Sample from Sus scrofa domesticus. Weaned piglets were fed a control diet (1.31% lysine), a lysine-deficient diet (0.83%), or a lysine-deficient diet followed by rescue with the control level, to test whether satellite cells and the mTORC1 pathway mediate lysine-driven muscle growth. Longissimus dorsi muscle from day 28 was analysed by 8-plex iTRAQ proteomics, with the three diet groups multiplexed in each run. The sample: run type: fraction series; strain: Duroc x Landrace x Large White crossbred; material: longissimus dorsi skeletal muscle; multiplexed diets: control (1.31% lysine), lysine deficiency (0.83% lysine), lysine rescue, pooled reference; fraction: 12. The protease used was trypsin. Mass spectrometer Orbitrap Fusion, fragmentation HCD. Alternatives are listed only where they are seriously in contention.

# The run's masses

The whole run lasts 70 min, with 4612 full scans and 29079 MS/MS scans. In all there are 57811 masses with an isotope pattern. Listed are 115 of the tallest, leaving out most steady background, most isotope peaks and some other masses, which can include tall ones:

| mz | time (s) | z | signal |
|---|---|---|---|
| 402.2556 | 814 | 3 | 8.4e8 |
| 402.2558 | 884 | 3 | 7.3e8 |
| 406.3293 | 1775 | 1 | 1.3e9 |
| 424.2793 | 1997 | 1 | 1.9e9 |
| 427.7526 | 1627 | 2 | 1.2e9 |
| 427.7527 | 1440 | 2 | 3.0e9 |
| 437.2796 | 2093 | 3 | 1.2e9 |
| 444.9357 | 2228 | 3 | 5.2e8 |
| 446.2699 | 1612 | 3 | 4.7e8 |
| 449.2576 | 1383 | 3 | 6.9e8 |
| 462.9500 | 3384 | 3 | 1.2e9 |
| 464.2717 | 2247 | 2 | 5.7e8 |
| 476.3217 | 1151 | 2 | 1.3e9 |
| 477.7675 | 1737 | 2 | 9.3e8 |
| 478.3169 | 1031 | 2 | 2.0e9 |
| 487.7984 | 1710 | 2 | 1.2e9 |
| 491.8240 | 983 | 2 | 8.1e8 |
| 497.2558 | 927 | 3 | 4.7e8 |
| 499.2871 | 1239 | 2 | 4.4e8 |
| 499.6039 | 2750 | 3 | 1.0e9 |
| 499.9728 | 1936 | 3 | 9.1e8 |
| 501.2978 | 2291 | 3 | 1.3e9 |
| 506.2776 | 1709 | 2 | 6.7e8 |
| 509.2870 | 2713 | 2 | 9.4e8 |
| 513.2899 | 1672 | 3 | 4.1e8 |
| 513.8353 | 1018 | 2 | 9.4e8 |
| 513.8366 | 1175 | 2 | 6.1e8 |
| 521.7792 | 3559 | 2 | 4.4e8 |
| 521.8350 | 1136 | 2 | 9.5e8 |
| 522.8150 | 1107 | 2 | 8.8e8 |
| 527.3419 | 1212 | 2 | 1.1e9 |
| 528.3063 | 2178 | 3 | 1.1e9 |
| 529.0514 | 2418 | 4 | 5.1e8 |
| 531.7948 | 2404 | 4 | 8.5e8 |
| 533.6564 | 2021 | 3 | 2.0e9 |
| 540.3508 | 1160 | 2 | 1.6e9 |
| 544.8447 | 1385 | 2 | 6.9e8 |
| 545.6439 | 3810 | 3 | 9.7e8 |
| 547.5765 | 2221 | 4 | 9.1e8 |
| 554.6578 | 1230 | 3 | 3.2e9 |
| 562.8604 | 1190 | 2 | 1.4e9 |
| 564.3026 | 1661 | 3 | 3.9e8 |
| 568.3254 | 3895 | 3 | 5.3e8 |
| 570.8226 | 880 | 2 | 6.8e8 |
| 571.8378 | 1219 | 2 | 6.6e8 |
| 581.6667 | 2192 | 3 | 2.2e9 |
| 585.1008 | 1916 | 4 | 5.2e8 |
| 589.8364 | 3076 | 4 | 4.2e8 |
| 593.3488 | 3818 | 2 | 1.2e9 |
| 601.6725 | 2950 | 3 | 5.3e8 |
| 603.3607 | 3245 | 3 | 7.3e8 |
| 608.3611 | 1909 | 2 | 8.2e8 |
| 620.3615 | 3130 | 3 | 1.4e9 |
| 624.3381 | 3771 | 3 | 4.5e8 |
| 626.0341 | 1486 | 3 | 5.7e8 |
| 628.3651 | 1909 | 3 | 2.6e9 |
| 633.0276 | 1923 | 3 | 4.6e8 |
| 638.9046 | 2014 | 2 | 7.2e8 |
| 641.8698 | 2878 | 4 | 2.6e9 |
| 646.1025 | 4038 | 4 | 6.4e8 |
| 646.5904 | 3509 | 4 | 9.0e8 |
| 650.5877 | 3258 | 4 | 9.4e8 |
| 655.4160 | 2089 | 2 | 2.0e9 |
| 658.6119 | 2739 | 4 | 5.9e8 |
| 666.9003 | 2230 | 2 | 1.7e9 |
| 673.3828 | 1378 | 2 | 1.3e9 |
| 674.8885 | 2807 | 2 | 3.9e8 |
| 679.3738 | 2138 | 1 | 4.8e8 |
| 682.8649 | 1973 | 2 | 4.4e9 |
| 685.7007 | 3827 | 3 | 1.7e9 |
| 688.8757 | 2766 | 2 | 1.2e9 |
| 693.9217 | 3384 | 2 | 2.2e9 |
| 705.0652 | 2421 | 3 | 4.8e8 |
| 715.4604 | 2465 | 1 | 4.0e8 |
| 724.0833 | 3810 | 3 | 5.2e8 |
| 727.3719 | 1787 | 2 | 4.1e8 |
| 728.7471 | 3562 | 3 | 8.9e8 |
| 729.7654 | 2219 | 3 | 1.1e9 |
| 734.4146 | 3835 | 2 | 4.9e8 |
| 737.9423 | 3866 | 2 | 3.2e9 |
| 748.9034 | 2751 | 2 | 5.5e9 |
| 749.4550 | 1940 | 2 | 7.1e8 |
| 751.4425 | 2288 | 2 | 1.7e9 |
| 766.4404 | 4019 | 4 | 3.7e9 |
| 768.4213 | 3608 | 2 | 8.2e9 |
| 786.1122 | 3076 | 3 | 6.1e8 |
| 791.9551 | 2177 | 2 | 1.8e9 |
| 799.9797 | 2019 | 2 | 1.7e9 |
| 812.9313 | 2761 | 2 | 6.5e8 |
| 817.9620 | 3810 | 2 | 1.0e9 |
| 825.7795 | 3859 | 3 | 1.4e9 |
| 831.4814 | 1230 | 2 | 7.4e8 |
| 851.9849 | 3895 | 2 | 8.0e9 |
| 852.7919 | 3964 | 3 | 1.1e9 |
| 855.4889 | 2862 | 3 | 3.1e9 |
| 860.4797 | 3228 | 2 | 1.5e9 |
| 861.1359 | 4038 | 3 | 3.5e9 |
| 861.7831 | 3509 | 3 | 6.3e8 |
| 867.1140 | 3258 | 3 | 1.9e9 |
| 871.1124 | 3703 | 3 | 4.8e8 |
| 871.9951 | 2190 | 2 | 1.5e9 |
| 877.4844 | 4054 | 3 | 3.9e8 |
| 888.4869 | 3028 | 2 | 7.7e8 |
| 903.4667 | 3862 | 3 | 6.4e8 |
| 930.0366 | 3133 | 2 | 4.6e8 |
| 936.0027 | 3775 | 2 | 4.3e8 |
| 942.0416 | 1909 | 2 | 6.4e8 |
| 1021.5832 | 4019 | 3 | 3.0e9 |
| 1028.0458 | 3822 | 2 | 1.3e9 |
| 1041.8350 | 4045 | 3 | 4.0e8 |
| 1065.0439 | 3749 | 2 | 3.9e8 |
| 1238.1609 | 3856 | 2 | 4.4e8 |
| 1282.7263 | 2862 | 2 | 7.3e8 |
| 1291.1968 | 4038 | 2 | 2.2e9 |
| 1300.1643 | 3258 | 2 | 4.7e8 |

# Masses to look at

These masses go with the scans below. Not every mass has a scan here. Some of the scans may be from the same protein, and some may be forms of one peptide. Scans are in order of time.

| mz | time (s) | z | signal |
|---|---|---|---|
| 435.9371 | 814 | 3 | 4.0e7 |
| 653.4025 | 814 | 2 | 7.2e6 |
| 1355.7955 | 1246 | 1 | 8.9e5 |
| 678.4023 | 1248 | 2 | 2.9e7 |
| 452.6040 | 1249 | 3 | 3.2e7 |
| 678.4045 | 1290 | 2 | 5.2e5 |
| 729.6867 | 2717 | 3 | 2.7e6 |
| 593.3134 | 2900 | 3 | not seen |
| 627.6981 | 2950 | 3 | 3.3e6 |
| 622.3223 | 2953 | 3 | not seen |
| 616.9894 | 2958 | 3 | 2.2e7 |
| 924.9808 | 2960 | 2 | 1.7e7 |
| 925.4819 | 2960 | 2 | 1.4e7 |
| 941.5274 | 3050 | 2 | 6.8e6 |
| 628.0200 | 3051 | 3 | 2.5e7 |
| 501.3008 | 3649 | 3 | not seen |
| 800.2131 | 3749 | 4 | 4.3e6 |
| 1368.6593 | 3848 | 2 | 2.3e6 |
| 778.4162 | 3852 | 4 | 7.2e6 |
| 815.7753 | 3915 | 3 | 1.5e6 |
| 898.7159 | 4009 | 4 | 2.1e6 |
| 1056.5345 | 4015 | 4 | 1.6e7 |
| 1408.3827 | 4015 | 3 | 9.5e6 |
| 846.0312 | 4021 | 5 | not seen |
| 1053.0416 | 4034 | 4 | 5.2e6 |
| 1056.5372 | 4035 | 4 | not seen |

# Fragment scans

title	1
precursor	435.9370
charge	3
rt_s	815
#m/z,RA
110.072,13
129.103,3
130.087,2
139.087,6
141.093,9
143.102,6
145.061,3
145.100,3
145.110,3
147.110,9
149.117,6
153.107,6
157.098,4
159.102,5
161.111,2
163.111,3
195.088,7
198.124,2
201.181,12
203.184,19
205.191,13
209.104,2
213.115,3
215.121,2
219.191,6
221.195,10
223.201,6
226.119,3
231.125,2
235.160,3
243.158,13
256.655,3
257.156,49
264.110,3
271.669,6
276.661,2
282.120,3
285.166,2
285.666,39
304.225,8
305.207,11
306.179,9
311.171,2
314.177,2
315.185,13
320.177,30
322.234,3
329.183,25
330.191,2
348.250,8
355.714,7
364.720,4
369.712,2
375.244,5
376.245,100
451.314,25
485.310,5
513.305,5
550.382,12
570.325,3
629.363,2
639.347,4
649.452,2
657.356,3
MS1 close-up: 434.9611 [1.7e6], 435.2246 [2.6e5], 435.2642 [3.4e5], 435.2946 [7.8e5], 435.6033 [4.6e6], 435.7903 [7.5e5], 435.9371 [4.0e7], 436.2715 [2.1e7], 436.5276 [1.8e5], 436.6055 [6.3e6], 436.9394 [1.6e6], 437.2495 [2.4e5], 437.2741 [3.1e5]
Annotated peaks: imm. H 110.072, internal GS 145.061, internal HG 195.088, b2++ 257.156, b3-H2O++ 276.661, b3++ 285.666, b4-H2O++ 320.177, b4++ 329.183, a1 348.250, b5-H2O++ 369.712, b1 376.245, y1 451.314, a2 485.310, b2 513.305, y2 550.382, b3 570.325, a4 629.363, b4-H2O 639.347, y3 649.452, b4 657.356
Assignment: [iTRAQ8plex]-AHGSVVK[iTRAQ8plex]
Posterior probability: 95%

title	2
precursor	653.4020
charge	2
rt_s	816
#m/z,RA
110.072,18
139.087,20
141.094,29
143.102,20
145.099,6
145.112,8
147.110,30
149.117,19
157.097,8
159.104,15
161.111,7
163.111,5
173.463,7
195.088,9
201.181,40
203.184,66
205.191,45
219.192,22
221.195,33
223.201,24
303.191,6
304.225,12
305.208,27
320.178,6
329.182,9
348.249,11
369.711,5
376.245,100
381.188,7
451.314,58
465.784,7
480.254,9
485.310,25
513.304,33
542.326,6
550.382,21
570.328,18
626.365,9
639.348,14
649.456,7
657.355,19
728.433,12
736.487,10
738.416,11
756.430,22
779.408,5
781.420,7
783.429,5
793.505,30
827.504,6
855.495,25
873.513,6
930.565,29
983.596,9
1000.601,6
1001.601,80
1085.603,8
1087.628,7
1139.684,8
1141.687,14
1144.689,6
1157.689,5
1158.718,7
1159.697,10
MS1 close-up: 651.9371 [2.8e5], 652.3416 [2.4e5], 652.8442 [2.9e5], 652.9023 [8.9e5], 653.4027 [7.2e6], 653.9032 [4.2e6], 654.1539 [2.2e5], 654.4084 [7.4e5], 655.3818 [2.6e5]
Same neutral mass as scan 1, at another charge and at about the same time. Recurring here: that scan's b1, b2, b3, b4, b4++, y1, y2 and y3.
Annotated peaks: imm. H 110.072, internal HG 195.088, b4-H2O++ 320.178, b4++ 329.182, a1 348.249, b5-H2O++ 369.711, b1 376.245, internal HGSV 381.188, y1 451.314, y6++ 465.784, a2 485.310, b2 513.304, a3 542.326, y2 550.382, b3 570.328, b4-H2O 639.348, y3 649.456, b4 657.355, a5 728.433, y4 736.487, b5-H2O 738.416, b5 756.430, y5 793.505, a6 827.504, b6 855.495, y6 930.565
Assignment: [iTRAQ8plex]-AHGSVVK[iTRAQ8plex]
Posterior probability: 99%

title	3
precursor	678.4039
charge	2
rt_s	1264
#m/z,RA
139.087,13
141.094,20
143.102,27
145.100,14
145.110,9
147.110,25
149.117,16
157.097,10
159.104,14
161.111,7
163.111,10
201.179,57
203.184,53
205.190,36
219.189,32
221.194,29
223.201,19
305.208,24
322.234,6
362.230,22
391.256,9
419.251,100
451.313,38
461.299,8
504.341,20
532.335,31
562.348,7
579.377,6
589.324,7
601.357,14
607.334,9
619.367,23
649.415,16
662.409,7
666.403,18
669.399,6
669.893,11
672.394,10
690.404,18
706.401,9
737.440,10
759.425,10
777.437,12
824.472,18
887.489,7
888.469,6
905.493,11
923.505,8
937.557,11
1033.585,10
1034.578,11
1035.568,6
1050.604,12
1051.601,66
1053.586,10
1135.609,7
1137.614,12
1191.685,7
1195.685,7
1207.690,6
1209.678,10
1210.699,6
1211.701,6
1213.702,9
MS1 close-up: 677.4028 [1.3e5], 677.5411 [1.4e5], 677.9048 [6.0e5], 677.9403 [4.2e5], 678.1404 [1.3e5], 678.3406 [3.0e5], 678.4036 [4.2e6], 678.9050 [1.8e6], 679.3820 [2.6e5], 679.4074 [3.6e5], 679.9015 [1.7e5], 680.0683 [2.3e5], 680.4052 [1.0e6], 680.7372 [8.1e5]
Annotated peaks: whole tag 305.208, a1 391.256, b1 419.251, y1 451.313, a2 504.341, b2 532.335, y2-NH3 562.348, y2 579.377, b3-H2O 601.357, b3 619.367, a4 662.409, y3 666.403, p-H2O++ 669.399, p-NH3++ 669.893, b4-H2O 672.394, b4 690.404, y4 737.440, b5-H2O 759.425, b5 777.437, y5 824.472, b6-H2O 887.489, b6-NH3 888.469, b6 905.493, y6 937.557
Assignment: [iTRAQ8plex]-NLSASQK[iTRAQ8plex]
Posterior probability: 99%

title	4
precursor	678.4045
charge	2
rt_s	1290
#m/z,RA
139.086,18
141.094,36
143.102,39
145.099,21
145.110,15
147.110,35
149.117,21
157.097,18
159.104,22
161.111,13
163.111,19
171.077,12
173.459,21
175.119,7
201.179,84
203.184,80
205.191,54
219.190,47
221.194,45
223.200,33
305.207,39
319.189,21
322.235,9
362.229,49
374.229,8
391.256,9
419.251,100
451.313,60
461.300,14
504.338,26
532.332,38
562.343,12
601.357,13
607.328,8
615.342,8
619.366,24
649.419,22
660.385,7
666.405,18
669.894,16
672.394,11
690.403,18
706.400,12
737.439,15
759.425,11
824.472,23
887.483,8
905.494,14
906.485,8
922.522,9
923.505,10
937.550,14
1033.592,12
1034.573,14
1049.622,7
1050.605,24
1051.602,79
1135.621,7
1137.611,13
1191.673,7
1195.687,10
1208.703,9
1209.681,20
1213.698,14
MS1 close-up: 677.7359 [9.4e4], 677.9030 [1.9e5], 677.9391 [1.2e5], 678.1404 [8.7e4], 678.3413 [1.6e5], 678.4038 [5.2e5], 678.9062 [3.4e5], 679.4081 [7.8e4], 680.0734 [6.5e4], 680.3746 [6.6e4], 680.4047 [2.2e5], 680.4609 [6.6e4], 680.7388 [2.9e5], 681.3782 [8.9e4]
The same precursor as scan 3 and at about the same time. Recurring here: that scan's b3, b4, b6, y1, y3, y4, y5 and y6.
Annotated peaks: a1 391.256, b1 419.251, y1 451.313, a2 504.338, b2 532.332, y2-NH3 562.343, b3-H2O 601.357, b3 619.366, y3 666.405, p-NH3++ 669.894, b4-H2O 672.394, b4 690.403, y4 737.439, b5-H2O 759.425, y5 824.472, b6-H2O 887.483, b6 905.494, y6 937.550
Assignment: [iTRAQ8plex]-NLSASQK[iTRAQ8plex]
Posterior probability: 95%

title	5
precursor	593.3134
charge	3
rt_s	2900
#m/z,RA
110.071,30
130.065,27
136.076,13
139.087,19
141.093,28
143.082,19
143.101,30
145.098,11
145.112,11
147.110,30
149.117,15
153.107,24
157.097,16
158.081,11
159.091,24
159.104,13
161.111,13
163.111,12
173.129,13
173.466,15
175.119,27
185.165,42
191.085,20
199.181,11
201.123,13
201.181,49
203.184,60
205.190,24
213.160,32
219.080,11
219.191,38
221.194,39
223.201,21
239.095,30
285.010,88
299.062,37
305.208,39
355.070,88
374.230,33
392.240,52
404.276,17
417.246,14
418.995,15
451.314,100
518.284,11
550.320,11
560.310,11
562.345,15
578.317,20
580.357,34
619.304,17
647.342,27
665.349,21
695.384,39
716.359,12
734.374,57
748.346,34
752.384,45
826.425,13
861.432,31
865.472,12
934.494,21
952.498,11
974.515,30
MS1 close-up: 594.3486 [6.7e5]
Annotated peaks: imm. W 159.091, whole tag 305.208, b1 392.240, y1 451.314, a2 550.320, b2-H2O 560.310, y2-H2O 562.345, b2 578.317, y2 580.357, b3-H2O 647.342, b3 665.349, y3 695.384, b4-H2O 734.374, b4 752.384, y4 826.425, b5 865.472, b6-H2O 934.494, b6 952.498
Assignment: [iTRAQ8plex]-SWSSLSMDEK[iTRAQ8plex]
Posterior probability: 99%

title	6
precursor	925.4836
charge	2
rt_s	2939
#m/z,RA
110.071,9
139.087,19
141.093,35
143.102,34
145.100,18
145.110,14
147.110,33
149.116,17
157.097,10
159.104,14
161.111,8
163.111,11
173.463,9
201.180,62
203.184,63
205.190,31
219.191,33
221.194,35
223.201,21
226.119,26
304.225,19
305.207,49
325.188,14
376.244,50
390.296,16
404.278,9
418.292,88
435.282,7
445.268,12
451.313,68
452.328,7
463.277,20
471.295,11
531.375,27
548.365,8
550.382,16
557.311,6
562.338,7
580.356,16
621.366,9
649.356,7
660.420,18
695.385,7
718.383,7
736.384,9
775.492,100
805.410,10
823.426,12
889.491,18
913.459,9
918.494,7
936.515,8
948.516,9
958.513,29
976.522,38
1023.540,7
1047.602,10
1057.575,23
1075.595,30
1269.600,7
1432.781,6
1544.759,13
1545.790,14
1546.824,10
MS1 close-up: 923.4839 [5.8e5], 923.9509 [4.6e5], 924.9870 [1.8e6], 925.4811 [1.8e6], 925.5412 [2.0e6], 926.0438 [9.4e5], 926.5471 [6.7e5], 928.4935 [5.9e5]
Annotated peaks: b1 376.244, a2 435.282, b2-H2O 445.268, y1 451.313, b2 463.277, y2-H2O 562.338, y2 580.356, a3 621.366, b3 649.356, y3 695.385, b4-H2O 718.383, b4 736.384, b5-H2O 805.410, b5 823.426, y5 913.459, b6-H2O 918.494, b6 936.515, b7 1023.540, b9 1269.600
Assignment: [iTRAQ8plex]-ASWSSLSMDEK[iTRAQ8plex] picked at isotope +1
Posterior probability: 99%

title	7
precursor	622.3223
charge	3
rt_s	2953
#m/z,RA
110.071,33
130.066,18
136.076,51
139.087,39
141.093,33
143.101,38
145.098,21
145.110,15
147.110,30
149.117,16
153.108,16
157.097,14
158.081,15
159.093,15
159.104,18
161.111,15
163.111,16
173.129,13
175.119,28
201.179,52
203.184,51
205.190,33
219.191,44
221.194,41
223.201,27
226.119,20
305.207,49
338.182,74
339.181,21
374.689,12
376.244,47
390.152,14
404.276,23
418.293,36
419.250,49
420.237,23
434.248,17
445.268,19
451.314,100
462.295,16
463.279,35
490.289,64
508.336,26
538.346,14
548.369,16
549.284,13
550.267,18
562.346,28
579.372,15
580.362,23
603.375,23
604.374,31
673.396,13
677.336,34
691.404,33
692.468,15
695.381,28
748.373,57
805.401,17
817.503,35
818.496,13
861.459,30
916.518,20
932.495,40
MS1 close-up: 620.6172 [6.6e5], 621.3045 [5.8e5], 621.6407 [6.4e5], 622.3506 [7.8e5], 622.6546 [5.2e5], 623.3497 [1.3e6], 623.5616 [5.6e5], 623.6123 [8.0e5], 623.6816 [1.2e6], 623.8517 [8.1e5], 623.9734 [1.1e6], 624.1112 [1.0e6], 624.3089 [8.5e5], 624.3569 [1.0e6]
Relative to scan 5, this peptide measures about 87.03 Da heavier. Shared peaks include that scan's y1, y2 and y3.
Annotated peaks: imm. W 159.093, whole tag 305.207, b1 376.244, b2-H2O 445.268, y1 451.314, b2 463.279, y2-H2O 562.346, y2 580.362, y3 695.381, b5-H2O 805.401
Assignment: [iTRAQ8plex]-ASWSSLSM[Oxidation]DEK[iTRAQ8plex]
Posterior probability: 98%

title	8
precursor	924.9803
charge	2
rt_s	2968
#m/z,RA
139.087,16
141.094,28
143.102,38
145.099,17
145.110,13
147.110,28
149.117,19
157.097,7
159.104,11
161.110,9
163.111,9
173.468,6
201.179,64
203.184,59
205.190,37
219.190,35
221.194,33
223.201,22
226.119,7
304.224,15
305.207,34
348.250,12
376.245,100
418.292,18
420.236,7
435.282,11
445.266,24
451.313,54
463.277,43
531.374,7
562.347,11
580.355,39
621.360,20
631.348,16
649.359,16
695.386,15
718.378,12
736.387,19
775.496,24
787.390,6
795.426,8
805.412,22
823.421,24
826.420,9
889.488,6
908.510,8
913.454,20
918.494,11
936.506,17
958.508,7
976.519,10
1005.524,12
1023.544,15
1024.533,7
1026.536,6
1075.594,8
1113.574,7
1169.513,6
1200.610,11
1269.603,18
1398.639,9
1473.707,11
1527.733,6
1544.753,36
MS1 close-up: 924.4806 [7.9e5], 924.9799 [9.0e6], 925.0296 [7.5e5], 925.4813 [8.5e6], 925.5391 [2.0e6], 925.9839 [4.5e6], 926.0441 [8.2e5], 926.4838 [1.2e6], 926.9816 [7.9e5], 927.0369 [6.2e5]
Against scan 7, this peptide measures about 16.00 Da lighter. Recurring here: scan 7's b1, b2, y1, y2 and y3.
Annotated peaks: a1 348.250, b1 376.245, a2 435.282, b2-H2O 445.266, y1 451.313, b2 463.277, y2-H2O 562.347, y2 580.355, a3 621.360, b3-H2O 631.348, b3 649.359, y3 695.386, b4-H2O 718.378, b4 736.387, a5 795.426, b5-H2O 805.412, b5 823.421, y4 826.420, a6 908.510, y5 913.454, b6-H2O 918.494, b6 936.506, b7-H2O 1005.524, b7 1023.544, y6 1026.536, y7 1113.574, y8 1200.610, b9 1269.603, b10 1398.639, y10 1473.707
Assignment: [iTRAQ8plex]-ASWSSLSMDEK[iTRAQ8plex]
Posterior probability: 99%

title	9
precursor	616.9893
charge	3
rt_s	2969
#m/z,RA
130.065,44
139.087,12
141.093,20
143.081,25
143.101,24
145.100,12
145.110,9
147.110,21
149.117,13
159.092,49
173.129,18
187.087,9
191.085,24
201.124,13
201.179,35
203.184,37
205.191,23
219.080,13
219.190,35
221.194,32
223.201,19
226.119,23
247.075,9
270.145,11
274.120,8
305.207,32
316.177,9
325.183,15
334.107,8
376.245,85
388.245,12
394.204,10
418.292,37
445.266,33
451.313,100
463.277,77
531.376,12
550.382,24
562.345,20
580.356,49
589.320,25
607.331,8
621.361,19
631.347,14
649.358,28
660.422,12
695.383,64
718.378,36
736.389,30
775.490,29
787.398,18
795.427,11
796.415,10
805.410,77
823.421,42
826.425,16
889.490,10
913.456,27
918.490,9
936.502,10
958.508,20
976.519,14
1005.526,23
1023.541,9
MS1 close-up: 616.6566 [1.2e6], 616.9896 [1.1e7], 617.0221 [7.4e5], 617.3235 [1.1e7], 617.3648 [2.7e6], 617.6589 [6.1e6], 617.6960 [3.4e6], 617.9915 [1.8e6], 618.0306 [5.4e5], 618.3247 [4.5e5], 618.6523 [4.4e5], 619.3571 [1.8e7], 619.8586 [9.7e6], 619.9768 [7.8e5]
Same neutral mass as scan 8, at another charge and at about the same time. Recurring here: scan 8's b5, b6, b7, y1, y2, y3, y4 and y5.
Annotated peaks: imm. W 159.092, internal SL-CO 173.129, internal SM-CO 191.085, internal SL 201.124, internal SM 219.080, internal MD 247.075, internal SW 274.120, internal SMD 334.107, b1 376.245, b2-H2O 445.266, y1 451.313, b2 463.277, y2-H2O 562.345, y2 580.356, a3 621.361, b3-H2O 631.347, b3 649.358, y3 695.383, b4-H2O 718.378, b4 736.389, a5 795.427, b5-H2O 805.410, b5 823.421, y4 826.425, y5 913.456, b6-H2O 918.490, b6 936.502, b7-H2O 1005.526, b7 1023.541
Assignment: [iTRAQ8plex]-ASWSSLSMDEK[iTRAQ8plex]
Posterior probability: 99%

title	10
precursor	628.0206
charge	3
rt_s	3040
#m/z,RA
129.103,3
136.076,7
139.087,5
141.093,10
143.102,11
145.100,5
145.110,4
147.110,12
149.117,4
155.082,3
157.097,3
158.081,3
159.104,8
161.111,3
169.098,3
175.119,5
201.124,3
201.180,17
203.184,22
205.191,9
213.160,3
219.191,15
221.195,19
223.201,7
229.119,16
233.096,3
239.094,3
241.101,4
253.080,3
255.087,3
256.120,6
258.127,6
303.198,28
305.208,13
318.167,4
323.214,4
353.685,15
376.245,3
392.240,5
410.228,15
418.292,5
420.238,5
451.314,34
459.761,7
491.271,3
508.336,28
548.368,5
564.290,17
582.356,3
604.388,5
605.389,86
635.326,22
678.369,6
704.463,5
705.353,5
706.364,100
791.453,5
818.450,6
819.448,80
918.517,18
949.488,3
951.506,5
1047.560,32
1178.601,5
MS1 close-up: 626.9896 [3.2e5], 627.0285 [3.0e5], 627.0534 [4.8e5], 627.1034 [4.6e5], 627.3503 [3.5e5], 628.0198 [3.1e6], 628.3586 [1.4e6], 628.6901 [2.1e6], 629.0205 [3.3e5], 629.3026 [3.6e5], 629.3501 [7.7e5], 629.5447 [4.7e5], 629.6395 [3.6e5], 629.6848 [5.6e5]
Annotated peaks: internal PG 155.082, internal VE-CO 201.124, internal IV 213.160, internal VE 229.119, y3++ 303.198, b1 392.240, y1 451.314, y2 508.336, b3 564.290, y3 605.389, b4 635.326, a5 678.369, y4 704.463, b5 706.364, a6 791.453, b6 819.448, b7 918.517, b8 1047.560, b9 1178.601
Assignment: [iTRAQ8plex]-SGDAAIVEMVPGK[iTRAQ8plex]
Posterior probability: 99%

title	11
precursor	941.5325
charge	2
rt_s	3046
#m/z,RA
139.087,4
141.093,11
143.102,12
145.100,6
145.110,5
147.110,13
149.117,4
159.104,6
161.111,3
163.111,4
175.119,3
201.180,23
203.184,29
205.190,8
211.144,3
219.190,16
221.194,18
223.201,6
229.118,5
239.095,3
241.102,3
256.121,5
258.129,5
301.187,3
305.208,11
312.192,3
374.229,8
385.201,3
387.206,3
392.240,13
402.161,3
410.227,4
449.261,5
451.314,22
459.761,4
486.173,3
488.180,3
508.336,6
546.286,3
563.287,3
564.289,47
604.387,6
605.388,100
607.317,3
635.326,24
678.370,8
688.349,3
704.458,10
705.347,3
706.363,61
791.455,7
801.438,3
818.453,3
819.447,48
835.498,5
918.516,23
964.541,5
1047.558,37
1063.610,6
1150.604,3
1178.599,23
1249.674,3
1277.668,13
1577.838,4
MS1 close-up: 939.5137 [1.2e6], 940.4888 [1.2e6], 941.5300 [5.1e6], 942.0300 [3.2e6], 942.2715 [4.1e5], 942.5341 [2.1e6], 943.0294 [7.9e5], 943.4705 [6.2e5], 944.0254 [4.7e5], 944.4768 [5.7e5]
Same neutral mass as scan 10, at another charge and at about the same time. The peaks in common include scan 10's b6, b7, b8, b9, y1, y2, y3 and y4.
Annotated peaks: internal VE 229.118, b1 392.240, b2 449.261, y1 451.314, y2 508.336, b3-H2O 546.286, b3 564.289, y3 605.388, b4 635.326, a5 678.370, b5-H2O 688.349, y4 704.458, b5 706.363, a6 791.455, b6-H2O 801.438, b6 819.447, y5 835.498, b7 918.516, y6 964.541, b8 1047.558, y7 1063.610, a9 1150.604, b9 1178.599, a10 1249.674, b10 1277.668
Assignment: [iTRAQ8plex]-SGDAAIVEMVPGK[iTRAQ8plex]
Posterior probability: 99%

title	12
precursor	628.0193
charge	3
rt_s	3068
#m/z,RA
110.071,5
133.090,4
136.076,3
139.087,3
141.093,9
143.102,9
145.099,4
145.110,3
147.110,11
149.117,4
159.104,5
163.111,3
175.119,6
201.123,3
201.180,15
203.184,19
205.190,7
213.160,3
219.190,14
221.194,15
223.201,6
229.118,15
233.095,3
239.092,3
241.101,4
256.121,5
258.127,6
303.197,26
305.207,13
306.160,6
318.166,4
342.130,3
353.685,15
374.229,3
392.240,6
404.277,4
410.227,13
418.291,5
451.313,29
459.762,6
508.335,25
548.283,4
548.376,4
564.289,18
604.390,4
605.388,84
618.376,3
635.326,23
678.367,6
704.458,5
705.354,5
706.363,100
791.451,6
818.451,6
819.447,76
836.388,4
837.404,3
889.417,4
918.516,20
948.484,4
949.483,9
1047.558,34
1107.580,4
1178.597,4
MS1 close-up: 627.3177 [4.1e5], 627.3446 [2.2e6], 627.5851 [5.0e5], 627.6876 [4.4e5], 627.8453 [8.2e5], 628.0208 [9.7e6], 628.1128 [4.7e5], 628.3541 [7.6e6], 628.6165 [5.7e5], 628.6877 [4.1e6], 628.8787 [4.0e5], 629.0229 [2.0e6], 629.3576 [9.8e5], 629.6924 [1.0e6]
The same precursor as scan 10 and at about the same time. The peaks in common include scan 10's b7, b8, b9, y1, y2, y3, y3++ and y4.
Annotated peaks: internal VE-CO 201.123, internal IV 213.160, internal VE 229.118, y3++ 303.197, b1 392.240, y1 451.313, y2 508.335, b3 564.289, y3 605.388, b4 635.326, a5 678.367, y4 704.458, b5 706.363, a6 791.451, b6 819.447, b7 918.516, b8 1047.558, b9 1178.597
Assignment: [iTRAQ8plex]-SGDAAIVEMVPGK[iTRAQ8plex]
Posterior probability: 99%

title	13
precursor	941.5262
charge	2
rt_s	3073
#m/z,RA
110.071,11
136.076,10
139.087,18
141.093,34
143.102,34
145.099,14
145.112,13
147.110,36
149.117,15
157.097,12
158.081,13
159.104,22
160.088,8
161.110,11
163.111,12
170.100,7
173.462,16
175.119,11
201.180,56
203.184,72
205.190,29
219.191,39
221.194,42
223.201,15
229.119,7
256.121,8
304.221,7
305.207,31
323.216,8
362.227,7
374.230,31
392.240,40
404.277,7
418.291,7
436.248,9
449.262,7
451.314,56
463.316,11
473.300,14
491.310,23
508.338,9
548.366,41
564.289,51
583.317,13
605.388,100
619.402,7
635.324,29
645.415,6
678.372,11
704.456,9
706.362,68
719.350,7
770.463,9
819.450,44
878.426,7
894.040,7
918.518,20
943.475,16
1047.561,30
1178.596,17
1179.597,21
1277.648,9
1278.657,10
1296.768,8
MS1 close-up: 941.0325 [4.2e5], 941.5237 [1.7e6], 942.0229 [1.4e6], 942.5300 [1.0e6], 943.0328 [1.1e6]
Same neutral mass as scan 12, at another charge and at about the same time. The peaks in common include scan 12's b6, b7, b8, b9, y1, y2, y3 and y4.
Annotated peaks: b1 392.240, b2 449.262, y1 451.314, y2-NH3 491.310, y2 508.338, b3 564.289, y3 605.388, b4 635.324, a5 678.372, y4 704.456, b5 706.362, b6 819.450, b7 918.518, b8 1047.561, b9 1178.596, b9 isotope 1179.597, b10 1277.648, b10 isotope 1278.657
Assignment: [iTRAQ8plex]-SGDAAIVEMVPGK[iTRAQ8plex]
Posterior probability: 99%

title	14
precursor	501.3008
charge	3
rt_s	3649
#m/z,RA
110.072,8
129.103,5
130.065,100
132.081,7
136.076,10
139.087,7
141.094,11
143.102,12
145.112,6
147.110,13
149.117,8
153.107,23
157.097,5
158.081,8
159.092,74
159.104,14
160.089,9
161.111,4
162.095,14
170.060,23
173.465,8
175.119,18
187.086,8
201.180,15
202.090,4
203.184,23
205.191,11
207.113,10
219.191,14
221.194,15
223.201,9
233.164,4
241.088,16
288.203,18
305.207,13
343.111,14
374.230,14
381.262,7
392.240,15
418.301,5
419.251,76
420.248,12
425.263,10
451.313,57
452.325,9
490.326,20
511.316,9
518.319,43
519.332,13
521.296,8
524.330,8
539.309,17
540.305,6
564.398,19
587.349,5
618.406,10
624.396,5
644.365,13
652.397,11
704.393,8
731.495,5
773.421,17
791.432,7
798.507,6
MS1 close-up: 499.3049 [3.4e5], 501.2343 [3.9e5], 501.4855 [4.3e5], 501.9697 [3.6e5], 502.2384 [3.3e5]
Annotated peaks: imm. W 159.092, whole tag 305.207, b1 419.251, y1 451.313, a2 490.326, b2 518.319, y2 564.398, b3 704.393, b4-H2O 773.421, b4 791.432, y4 798.507
Assignment: [iTRAQ8plex]-NVWSFLK[iTRAQ8plex]
Posterior probability: 90%

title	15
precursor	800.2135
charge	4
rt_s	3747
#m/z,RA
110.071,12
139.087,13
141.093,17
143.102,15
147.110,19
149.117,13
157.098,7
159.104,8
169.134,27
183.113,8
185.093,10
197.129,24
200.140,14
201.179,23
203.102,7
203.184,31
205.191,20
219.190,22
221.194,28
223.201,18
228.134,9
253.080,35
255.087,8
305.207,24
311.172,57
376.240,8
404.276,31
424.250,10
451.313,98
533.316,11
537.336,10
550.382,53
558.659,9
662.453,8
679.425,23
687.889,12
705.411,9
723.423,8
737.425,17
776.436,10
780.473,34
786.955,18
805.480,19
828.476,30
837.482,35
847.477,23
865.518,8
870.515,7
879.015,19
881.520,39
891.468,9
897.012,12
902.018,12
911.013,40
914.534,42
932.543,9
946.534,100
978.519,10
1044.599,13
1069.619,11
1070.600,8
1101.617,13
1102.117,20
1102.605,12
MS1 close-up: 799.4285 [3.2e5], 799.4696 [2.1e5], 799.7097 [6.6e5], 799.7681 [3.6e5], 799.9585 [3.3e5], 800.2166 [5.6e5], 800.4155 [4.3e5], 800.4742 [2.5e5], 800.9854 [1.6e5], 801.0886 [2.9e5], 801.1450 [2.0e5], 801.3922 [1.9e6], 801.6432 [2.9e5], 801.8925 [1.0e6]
Annotated peaks: internal PV-CO 169.134, internal TT-H2O 185.093, internal PV 197.129, internal NI-CO 200.140, internal TT 203.102, internal NI 228.134, internal PVN 311.172, b1 404.276, y1 451.313, b2 533.316, b7++ 537.336, y2 550.382, y3 679.425, b10++ 687.889, b11++ 737.425, y4 780.473, b12++ 786.955, b13-H2O++ 828.476, b13++ 837.482, y5 881.520, b14-H2O++ 902.018, b14++ 911.013, b15++ 946.534, b17++ 1044.599, b18++ 1101.617, b18++ isotope 1102.117
Assignment: [iTRAQ8plex]-VETGILRP[Oxidation]GMVVTFAPVNITTEVK[iTRAQ8plex] picked at isotope +2
Posterior probability: 80%
Next best: [iTRAQ8plex]-VETGILRPGM[Oxidation]VVTFAPVNITTEVK[iTRAQ8plex] picked at isotope +2 (prob. 20%)

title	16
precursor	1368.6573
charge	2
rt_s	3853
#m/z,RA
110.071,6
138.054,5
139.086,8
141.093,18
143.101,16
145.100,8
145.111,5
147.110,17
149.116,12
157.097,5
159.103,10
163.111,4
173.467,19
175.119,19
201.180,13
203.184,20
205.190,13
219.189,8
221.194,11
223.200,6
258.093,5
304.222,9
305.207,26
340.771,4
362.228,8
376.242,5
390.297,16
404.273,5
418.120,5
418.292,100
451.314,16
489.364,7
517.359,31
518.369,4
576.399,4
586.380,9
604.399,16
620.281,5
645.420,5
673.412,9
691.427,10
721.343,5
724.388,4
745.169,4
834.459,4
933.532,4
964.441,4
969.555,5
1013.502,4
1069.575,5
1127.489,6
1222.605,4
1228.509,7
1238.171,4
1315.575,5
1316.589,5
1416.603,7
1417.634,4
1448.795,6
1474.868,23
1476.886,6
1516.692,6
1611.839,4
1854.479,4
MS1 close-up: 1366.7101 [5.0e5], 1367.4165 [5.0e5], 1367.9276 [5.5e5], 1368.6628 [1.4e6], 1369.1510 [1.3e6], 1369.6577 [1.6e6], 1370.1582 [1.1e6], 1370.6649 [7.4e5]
Annotated peaks: y1 175.119, a1 390.297, internal PC[Carbamidomethyl]C[Carbamidomethyl] 418.120, b1 418.292, a2 489.364, b2 517.359, a3 576.399, b3-H2O 586.380, b3 604.399, y5 620.281, b4-H2O 673.412, b4 691.427, y6 721.343, y8 964.441, y9 1127.489, y11 1315.575, y11 isotope 1316.589, y12 1416.603
Assignment: [iTRAQ8plex]-LVSSPC[Carbamidomethyl]C[Carbamidomethyl]IVTSTYGWTANMER
Posterior probability: 99%

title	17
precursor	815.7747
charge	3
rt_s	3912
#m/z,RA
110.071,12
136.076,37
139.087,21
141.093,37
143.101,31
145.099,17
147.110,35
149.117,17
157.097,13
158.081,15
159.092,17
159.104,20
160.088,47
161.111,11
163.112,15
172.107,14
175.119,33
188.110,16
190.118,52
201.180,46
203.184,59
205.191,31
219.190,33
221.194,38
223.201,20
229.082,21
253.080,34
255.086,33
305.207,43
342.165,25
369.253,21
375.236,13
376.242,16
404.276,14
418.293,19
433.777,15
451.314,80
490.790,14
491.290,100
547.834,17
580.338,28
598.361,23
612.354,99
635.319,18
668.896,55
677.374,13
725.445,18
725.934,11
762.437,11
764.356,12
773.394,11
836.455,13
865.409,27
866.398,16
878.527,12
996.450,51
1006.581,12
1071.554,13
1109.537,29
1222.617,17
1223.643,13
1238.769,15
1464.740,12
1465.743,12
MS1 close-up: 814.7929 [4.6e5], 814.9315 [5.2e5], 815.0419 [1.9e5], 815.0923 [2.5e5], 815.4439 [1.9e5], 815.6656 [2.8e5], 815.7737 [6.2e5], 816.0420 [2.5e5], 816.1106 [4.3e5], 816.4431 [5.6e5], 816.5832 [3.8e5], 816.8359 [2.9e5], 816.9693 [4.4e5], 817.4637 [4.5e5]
Annotated peaks: y1 175.119, b1++ 369.253, y3 375.236, b2++ 433.777, b3++ 491.290, b4++ 547.834, b5++ 612.354, y5 635.319, b6++ 668.896, b7++ 725.445, y6 764.356, y7 865.409, y8 996.450, y9 1109.537, y10 1222.617, y12 1464.740, y12 isotope 1465.743
Assignment: [iTRAQ8plex]-K[iTRAQ8plex]EDLELIMTEMEISR
Posterior probability: 99%

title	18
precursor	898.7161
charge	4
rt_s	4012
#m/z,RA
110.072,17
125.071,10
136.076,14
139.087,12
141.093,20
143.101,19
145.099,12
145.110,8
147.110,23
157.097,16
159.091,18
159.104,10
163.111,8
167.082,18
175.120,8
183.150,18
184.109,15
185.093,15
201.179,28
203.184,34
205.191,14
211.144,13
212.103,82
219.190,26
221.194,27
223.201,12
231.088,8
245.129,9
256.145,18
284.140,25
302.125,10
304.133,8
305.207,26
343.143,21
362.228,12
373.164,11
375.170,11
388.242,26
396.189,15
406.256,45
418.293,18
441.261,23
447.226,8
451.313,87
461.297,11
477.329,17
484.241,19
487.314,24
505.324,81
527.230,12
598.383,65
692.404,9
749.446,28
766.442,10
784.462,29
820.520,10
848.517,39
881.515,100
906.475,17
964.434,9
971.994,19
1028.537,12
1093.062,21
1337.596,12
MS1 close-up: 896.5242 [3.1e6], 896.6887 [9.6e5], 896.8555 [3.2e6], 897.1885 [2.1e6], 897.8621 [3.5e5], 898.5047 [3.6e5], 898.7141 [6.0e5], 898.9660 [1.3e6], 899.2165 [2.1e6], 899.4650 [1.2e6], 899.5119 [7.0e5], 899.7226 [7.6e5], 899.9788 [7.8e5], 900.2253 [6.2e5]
Annotated peaks: imm. H 110.072, internal PS-CO 157.097, imm. W 159.091, internal PS-H2O 167.082, internal PI-CO 183.150, internal PN-CO 184.109, internal PS 185.093, internal PI 211.144, internal PN 212.103, internal PF 245.129, internal PW-CO 256.145, internal PW 284.140, internal PNM 343.143, internal PSPN 396.189, b1 406.256, y4++ 441.261, y1 451.313, a2 477.329, b2-H2O 487.314, b2 505.324, internal PSPNM 527.230, y2 598.383, b4 749.446, y3 784.462, a5 820.520, b5 848.517, y4 881.515, b14++ 906.475, b15++ 971.994, b16++ 1028.537, b17++ 1093.062
Assignment: [iTRAQ8plex]-TVPFVPISGWHGDNMLEPSPNMPWFK[iTRAQ8plex]
Posterior probability: 90%

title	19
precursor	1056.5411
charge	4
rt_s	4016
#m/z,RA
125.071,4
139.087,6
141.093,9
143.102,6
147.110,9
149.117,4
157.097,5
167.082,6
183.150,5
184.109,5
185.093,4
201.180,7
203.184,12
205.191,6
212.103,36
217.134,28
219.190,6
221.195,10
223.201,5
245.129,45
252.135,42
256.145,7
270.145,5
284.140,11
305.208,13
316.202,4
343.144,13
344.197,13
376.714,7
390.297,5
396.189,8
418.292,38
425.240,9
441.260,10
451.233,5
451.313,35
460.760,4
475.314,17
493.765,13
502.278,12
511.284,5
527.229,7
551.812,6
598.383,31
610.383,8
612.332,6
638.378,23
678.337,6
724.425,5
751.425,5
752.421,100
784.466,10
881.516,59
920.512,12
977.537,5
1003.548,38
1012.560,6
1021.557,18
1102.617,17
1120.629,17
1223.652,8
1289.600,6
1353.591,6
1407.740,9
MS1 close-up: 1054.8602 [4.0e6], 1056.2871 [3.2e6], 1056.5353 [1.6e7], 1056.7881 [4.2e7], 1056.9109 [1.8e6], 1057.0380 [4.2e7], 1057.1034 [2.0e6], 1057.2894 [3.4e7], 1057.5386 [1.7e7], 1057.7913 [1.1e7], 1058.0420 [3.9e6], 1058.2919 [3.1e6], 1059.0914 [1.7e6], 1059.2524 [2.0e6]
Against scan 18, this peptide measures about 631.30 Da heavier. Recurring here: scan 18's y1, y2, y3, y4 and y4++.
Annotated peaks: internal PS-CO 157.097, internal PS-H2O 167.082, internal NP-CO 184.109, internal PS 185.093, internal NP 212.103, internal PF-CO 217.134, internal PF 245.129, internal PAT-H2O 252.135, internal PW-CO 256.145, internal PAT 270.145, internal PW 284.140, internal PNM 343.144, internal VPF 344.197, a1 390.297, internal PSPN 396.189, b1 418.292, y4++ 441.260, y1 451.313, b2 475.314, internal PSPNM 527.229, y2 598.383, a3 610.383, y7++ 612.332, b3 638.378, internal PISGWH 678.337, a4 724.425, b4 752.421, y3 784.466, y4 881.516, b6 920.512, b7-H2O 1003.548, y5 1012.560, b7 1021.557, b8-H2O 1102.617, b8 1120.629, y7 1223.652, y9 1407.740
Assignment: [iTRAQ8plex]-IGYNPATVPFVPISGWHGDNM[Oxidation]LEPSPNMPWFK[iTRAQ8plex]
Posterior probability: 90%

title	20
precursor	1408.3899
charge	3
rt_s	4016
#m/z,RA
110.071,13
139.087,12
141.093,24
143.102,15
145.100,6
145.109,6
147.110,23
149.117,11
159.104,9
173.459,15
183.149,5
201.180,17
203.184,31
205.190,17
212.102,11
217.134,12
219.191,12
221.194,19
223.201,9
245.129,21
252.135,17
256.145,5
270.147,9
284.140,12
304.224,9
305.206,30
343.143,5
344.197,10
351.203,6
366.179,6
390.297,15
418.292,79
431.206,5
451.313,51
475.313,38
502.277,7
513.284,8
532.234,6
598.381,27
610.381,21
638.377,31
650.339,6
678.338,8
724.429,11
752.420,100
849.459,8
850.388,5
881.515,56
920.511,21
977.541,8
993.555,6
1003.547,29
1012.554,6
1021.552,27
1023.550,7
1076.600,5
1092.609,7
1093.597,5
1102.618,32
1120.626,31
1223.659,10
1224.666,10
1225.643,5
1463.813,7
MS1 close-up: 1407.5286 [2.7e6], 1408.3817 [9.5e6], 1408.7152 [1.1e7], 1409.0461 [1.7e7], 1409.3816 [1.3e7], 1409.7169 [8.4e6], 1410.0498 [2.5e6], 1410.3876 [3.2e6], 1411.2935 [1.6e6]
Same neutral mass as scan 19, at another charge and at about the same time. Shared peaks include scan 19's b6, b7, b8, y1, y2, y4, y5 and y7.
Annotated peaks: imm. H 110.071, internal NP 212.102, internal PF-CO 217.134, internal PF 245.129, internal PW-CO 256.145, internal PW 284.140, internal PNM 343.143, internal VPF 344.197, a1 390.297, b1 418.292, internal PWF 431.206, y1 451.313, b2 475.313, y2 598.381, a3 610.381, b3 638.377, a4 724.429, b4 752.420, b5 849.459, y4 881.515, b6 920.511, a7 993.555, b7-H2O 1003.547, y5 1012.554, b7 1021.552, b8-H2O 1102.618, b8 1120.626, y7 1223.659, y7 isotope 1224.666, b11 1463.813
Assignment: [iTRAQ8plex]-IGYNPATVPFVPISGWHGDNM[Oxidation]LEPSPNMPWFK[iTRAQ8plex]
Posterior probability: 85%

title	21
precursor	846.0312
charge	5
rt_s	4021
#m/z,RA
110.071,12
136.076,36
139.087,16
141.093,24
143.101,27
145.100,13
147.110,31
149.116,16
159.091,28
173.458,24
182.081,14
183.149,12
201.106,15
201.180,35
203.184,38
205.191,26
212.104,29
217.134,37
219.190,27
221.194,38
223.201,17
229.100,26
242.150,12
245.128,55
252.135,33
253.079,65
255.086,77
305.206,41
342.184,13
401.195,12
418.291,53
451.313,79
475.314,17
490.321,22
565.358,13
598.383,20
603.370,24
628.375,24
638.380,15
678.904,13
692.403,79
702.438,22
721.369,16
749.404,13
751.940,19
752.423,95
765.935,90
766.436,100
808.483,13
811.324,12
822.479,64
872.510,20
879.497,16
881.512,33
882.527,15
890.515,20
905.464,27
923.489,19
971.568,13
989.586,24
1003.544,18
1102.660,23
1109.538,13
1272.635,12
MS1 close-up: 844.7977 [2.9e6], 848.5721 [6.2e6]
Annotated peaks: imm. H 110.071, imm. Y 136.076, imm. W 159.091, b1 418.291, y1 451.313, b2 475.314, y2 598.383, b3 638.380, b4 752.423, y4 881.512, b7-H2O 1003.544
Assignment: [iTRAQ8plex]-IGYNPATVPFVPISGWHGDNMLEPSPNM[Oxidation]PWFK[iTRAQ8plex] picked at isotope +3
Posterior probability: 15%
Next best: [iTRAQ8plex]-IGYNPATVPFVPISGWHGDNM[Oxidation]LEPSPNMPWFK[iTRAQ8plex] picked at isotope +3 (prob. 15%); [iTRAQ8plex]-IGYNPATVP[Oxidation]FVPISGWHGDNMLEPSPNMPWFK[iTRAQ8plex] picked at isotope +3 (prob. 5%); [iTRAQ8plex]-IGYNPATVPFVP[Oxidation]ISGWHGDNMLEPSPNMPWFK[iTRAQ8plex] picked at isotope +3 (prob. 5%)

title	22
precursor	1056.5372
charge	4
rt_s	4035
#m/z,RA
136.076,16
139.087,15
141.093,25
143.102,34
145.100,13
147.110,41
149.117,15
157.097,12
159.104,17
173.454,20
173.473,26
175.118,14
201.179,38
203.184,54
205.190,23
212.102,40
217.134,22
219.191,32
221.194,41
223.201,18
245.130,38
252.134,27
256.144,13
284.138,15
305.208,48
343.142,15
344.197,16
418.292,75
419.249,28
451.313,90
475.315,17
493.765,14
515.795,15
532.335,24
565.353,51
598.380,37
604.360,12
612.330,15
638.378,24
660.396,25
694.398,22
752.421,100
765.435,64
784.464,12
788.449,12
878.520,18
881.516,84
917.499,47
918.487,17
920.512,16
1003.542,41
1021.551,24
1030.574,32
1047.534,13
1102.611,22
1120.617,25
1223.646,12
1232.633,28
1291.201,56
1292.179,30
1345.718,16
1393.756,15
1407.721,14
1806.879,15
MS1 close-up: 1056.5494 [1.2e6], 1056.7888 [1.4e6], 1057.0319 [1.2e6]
The same precursor as scan 19 and at about the same time. Recurring here: scan 19's b8, y1, y2, y3, y4, y7, y7++ and y9.
Annotated peaks: imm. Y 136.076, whole tag 305.208, internal PNM 343.142, internal VPF 344.197, b1 418.292, y1 451.313, b2 475.315, y2 598.380, y7++ 612.330, b3 638.378, b4 752.421, y3 784.464, y4 881.516, b6 920.512, b7-H2O 1003.542, b7 1021.551, b8-H2O 1102.611, b8 1120.617, y7 1223.646, y9 1407.721
Assignment: [iTRAQ8plex]-IGYNPATVPFVPISGWHGDNM[Oxidation]LEPSPNMPWFK[iTRAQ8plex]
Posterior probability: 85%

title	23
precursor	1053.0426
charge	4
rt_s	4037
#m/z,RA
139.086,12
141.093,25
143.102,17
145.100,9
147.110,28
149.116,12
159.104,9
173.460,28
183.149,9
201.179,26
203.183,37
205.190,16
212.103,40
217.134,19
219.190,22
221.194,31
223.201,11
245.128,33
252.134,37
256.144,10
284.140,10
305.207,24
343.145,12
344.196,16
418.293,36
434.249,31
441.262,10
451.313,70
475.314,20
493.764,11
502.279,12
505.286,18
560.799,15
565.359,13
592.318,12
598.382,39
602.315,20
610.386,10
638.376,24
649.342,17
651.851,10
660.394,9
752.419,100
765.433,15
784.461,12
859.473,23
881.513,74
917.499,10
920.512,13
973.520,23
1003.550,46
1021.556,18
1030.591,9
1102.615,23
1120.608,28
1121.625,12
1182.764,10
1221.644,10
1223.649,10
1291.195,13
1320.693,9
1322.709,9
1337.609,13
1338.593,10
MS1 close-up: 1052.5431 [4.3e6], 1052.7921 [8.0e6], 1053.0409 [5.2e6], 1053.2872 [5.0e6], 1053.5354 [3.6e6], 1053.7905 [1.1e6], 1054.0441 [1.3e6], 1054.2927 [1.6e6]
Annotated peaks: internal VPF 344.196, b1 418.293, y4++ 441.262, y1 451.313, b2 475.314, y2 598.382, a3 610.386, b3 638.376, b4 752.419, y3 784.461, y4 881.513, b6 920.512, b7-H2O 1003.550, b7 1021.556, b8-H2O 1102.615, y7 1223.649
Assignment: [iTRAQ8plex]-IGYNPATVPFVPISGWHGDNMLEPSPNMPWFK[iTRAQ8plex] picked at isotope +2
Posterior probability: 85%
Next best: [iTRAQ8plex]-IGYNPATVPFVPISGWHGDN[Deamidated]MLEPSPNMPWFK[iTRAQ8plex] picked at isotope +1 (prob. 5%)

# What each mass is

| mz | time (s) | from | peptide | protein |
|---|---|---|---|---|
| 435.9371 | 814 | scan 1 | [iTRAQ8plex]-AHGSVVK[iTRAQ8plex] | a variant or close relative of COX4I1 |
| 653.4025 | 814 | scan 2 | [iTRAQ8plex]-AHGSVVK[iTRAQ8plex] | a variant or close relative of COX4I1 |
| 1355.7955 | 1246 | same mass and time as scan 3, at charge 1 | [iTRAQ8plex]-NLSASQK[iTRAQ8plex] | COX4I1 |
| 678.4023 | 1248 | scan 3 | [iTRAQ8plex]-NLSASQK[iTRAQ8plex] | COX4I1 |
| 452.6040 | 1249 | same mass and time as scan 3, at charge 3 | [iTRAQ8plex]-NLSASQK[iTRAQ8plex] | COX4I1 |
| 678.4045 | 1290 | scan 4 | [iTRAQ8plex]-NLSASQK[iTRAQ8plex] | COX4I1 |
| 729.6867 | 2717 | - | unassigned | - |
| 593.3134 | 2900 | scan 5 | [iTRAQ8plex]-SWSSLSMDEK[iTRAQ8plex] | COX4I1 |
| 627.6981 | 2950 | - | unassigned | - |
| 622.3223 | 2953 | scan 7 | [iTRAQ8plex]-ASWSSLSM[Oxidation]DEK[iTRAQ8plex] | COX4I1 |
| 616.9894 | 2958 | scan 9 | [iTRAQ8plex]-ASWSSLSMDEK[iTRAQ8plex] | COX4I1 |
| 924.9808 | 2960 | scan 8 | [iTRAQ8plex]-ASWSSLSMDEK[iTRAQ8plex] | COX4I1 |
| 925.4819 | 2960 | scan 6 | [iTRAQ8plex]-ASWSSLSMDEK[iTRAQ8plex] picked at isotope +1 | COX4I1 |
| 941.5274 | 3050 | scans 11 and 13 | [iTRAQ8plex]-SGDAAIVEMVPGK[iTRAQ8plex] | EEF1A2 |
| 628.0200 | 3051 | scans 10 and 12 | [iTRAQ8plex]-SGDAAIVEMVPGK[iTRAQ8plex] | EEF1A2 |
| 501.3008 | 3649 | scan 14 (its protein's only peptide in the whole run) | [iTRAQ8plex]-NVWSFLK[iTRAQ8plex] | SEC31A (rests on one peptide) |
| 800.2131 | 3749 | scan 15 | [iTRAQ8plex]-VETGILRP[Oxidation]GMVVTFAPVNITTEVK[iTRAQ8plex] picked at isotope +2 (site uncertain) | EEF1A2 |
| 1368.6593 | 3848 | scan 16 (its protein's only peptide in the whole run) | [iTRAQ8plex]-LVSSPC[Carbamidomethyl]C[Carbamidomethyl]IVTSTYGWTANMER | HSP90AB1 (rests on one peptide) |
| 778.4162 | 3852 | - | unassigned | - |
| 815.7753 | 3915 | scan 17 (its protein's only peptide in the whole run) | [iTRAQ8plex]-K[iTRAQ8plex]EDLELIMTEMEISR | Huntingtin interacting protein K (A0A8D0Y433) (rests on one peptide) |
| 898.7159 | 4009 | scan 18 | [iTRAQ8plex]-TVPFVPISGWHGDNMLEPSPNMPWFK[iTRAQ8plex] | EEF1A2 |
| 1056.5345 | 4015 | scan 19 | [iTRAQ8plex]-IGYNPATVPFVPISGWHGDNM[Oxidation]LEPSPNMPWFK[iTRAQ8plex] | EEF1A2 |
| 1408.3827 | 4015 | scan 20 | [iTRAQ8plex]-IGYNPATVPFVPISGWHGDNM[Oxidation]LEPSPNMPWFK[iTRAQ8plex] | EEF1A2 |
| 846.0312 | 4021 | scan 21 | [iTRAQ8plex]-IGYNPATVPFVPISGWHGDNMLEPSPNM[Oxidation]PWFK[iTRAQ8plex] picked at isotope +3 (only a guess) | EEF1A2, if the peptide is right |
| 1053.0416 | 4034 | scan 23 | [iTRAQ8plex]-IGYNPATVPFVPISGWHGDNMLEPSPNMPWFK[iTRAQ8plex] picked at isotope +2 | EEF1A2 |
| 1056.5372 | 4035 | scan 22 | [iTRAQ8plex]-IGYNPATVPFVPISGWHGDNM[Oxidation]LEPSPNMPWFK[iTRAQ8plex] | EEF1A2 |

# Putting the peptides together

- Scans 1, 2, 3, 4, 5, 6, 7, 8 and 9: 4 peptides of Cytochrome c oxidase subunit 4 isoform 1, mitochondrial (COX4I1, Q95283) or of its close relatives.
- Scans 10, 11, 12, 13, 15, 18, 19, 20, 22 and 23: 4 peptides of Eukaryotic translation elongation factor 1 alpha 2 (EEF1A2, A0A8D0T428). These scans cover residues 366-397, 452-475 and 581-593 of its 648 residues. Scan 21 may belong here too.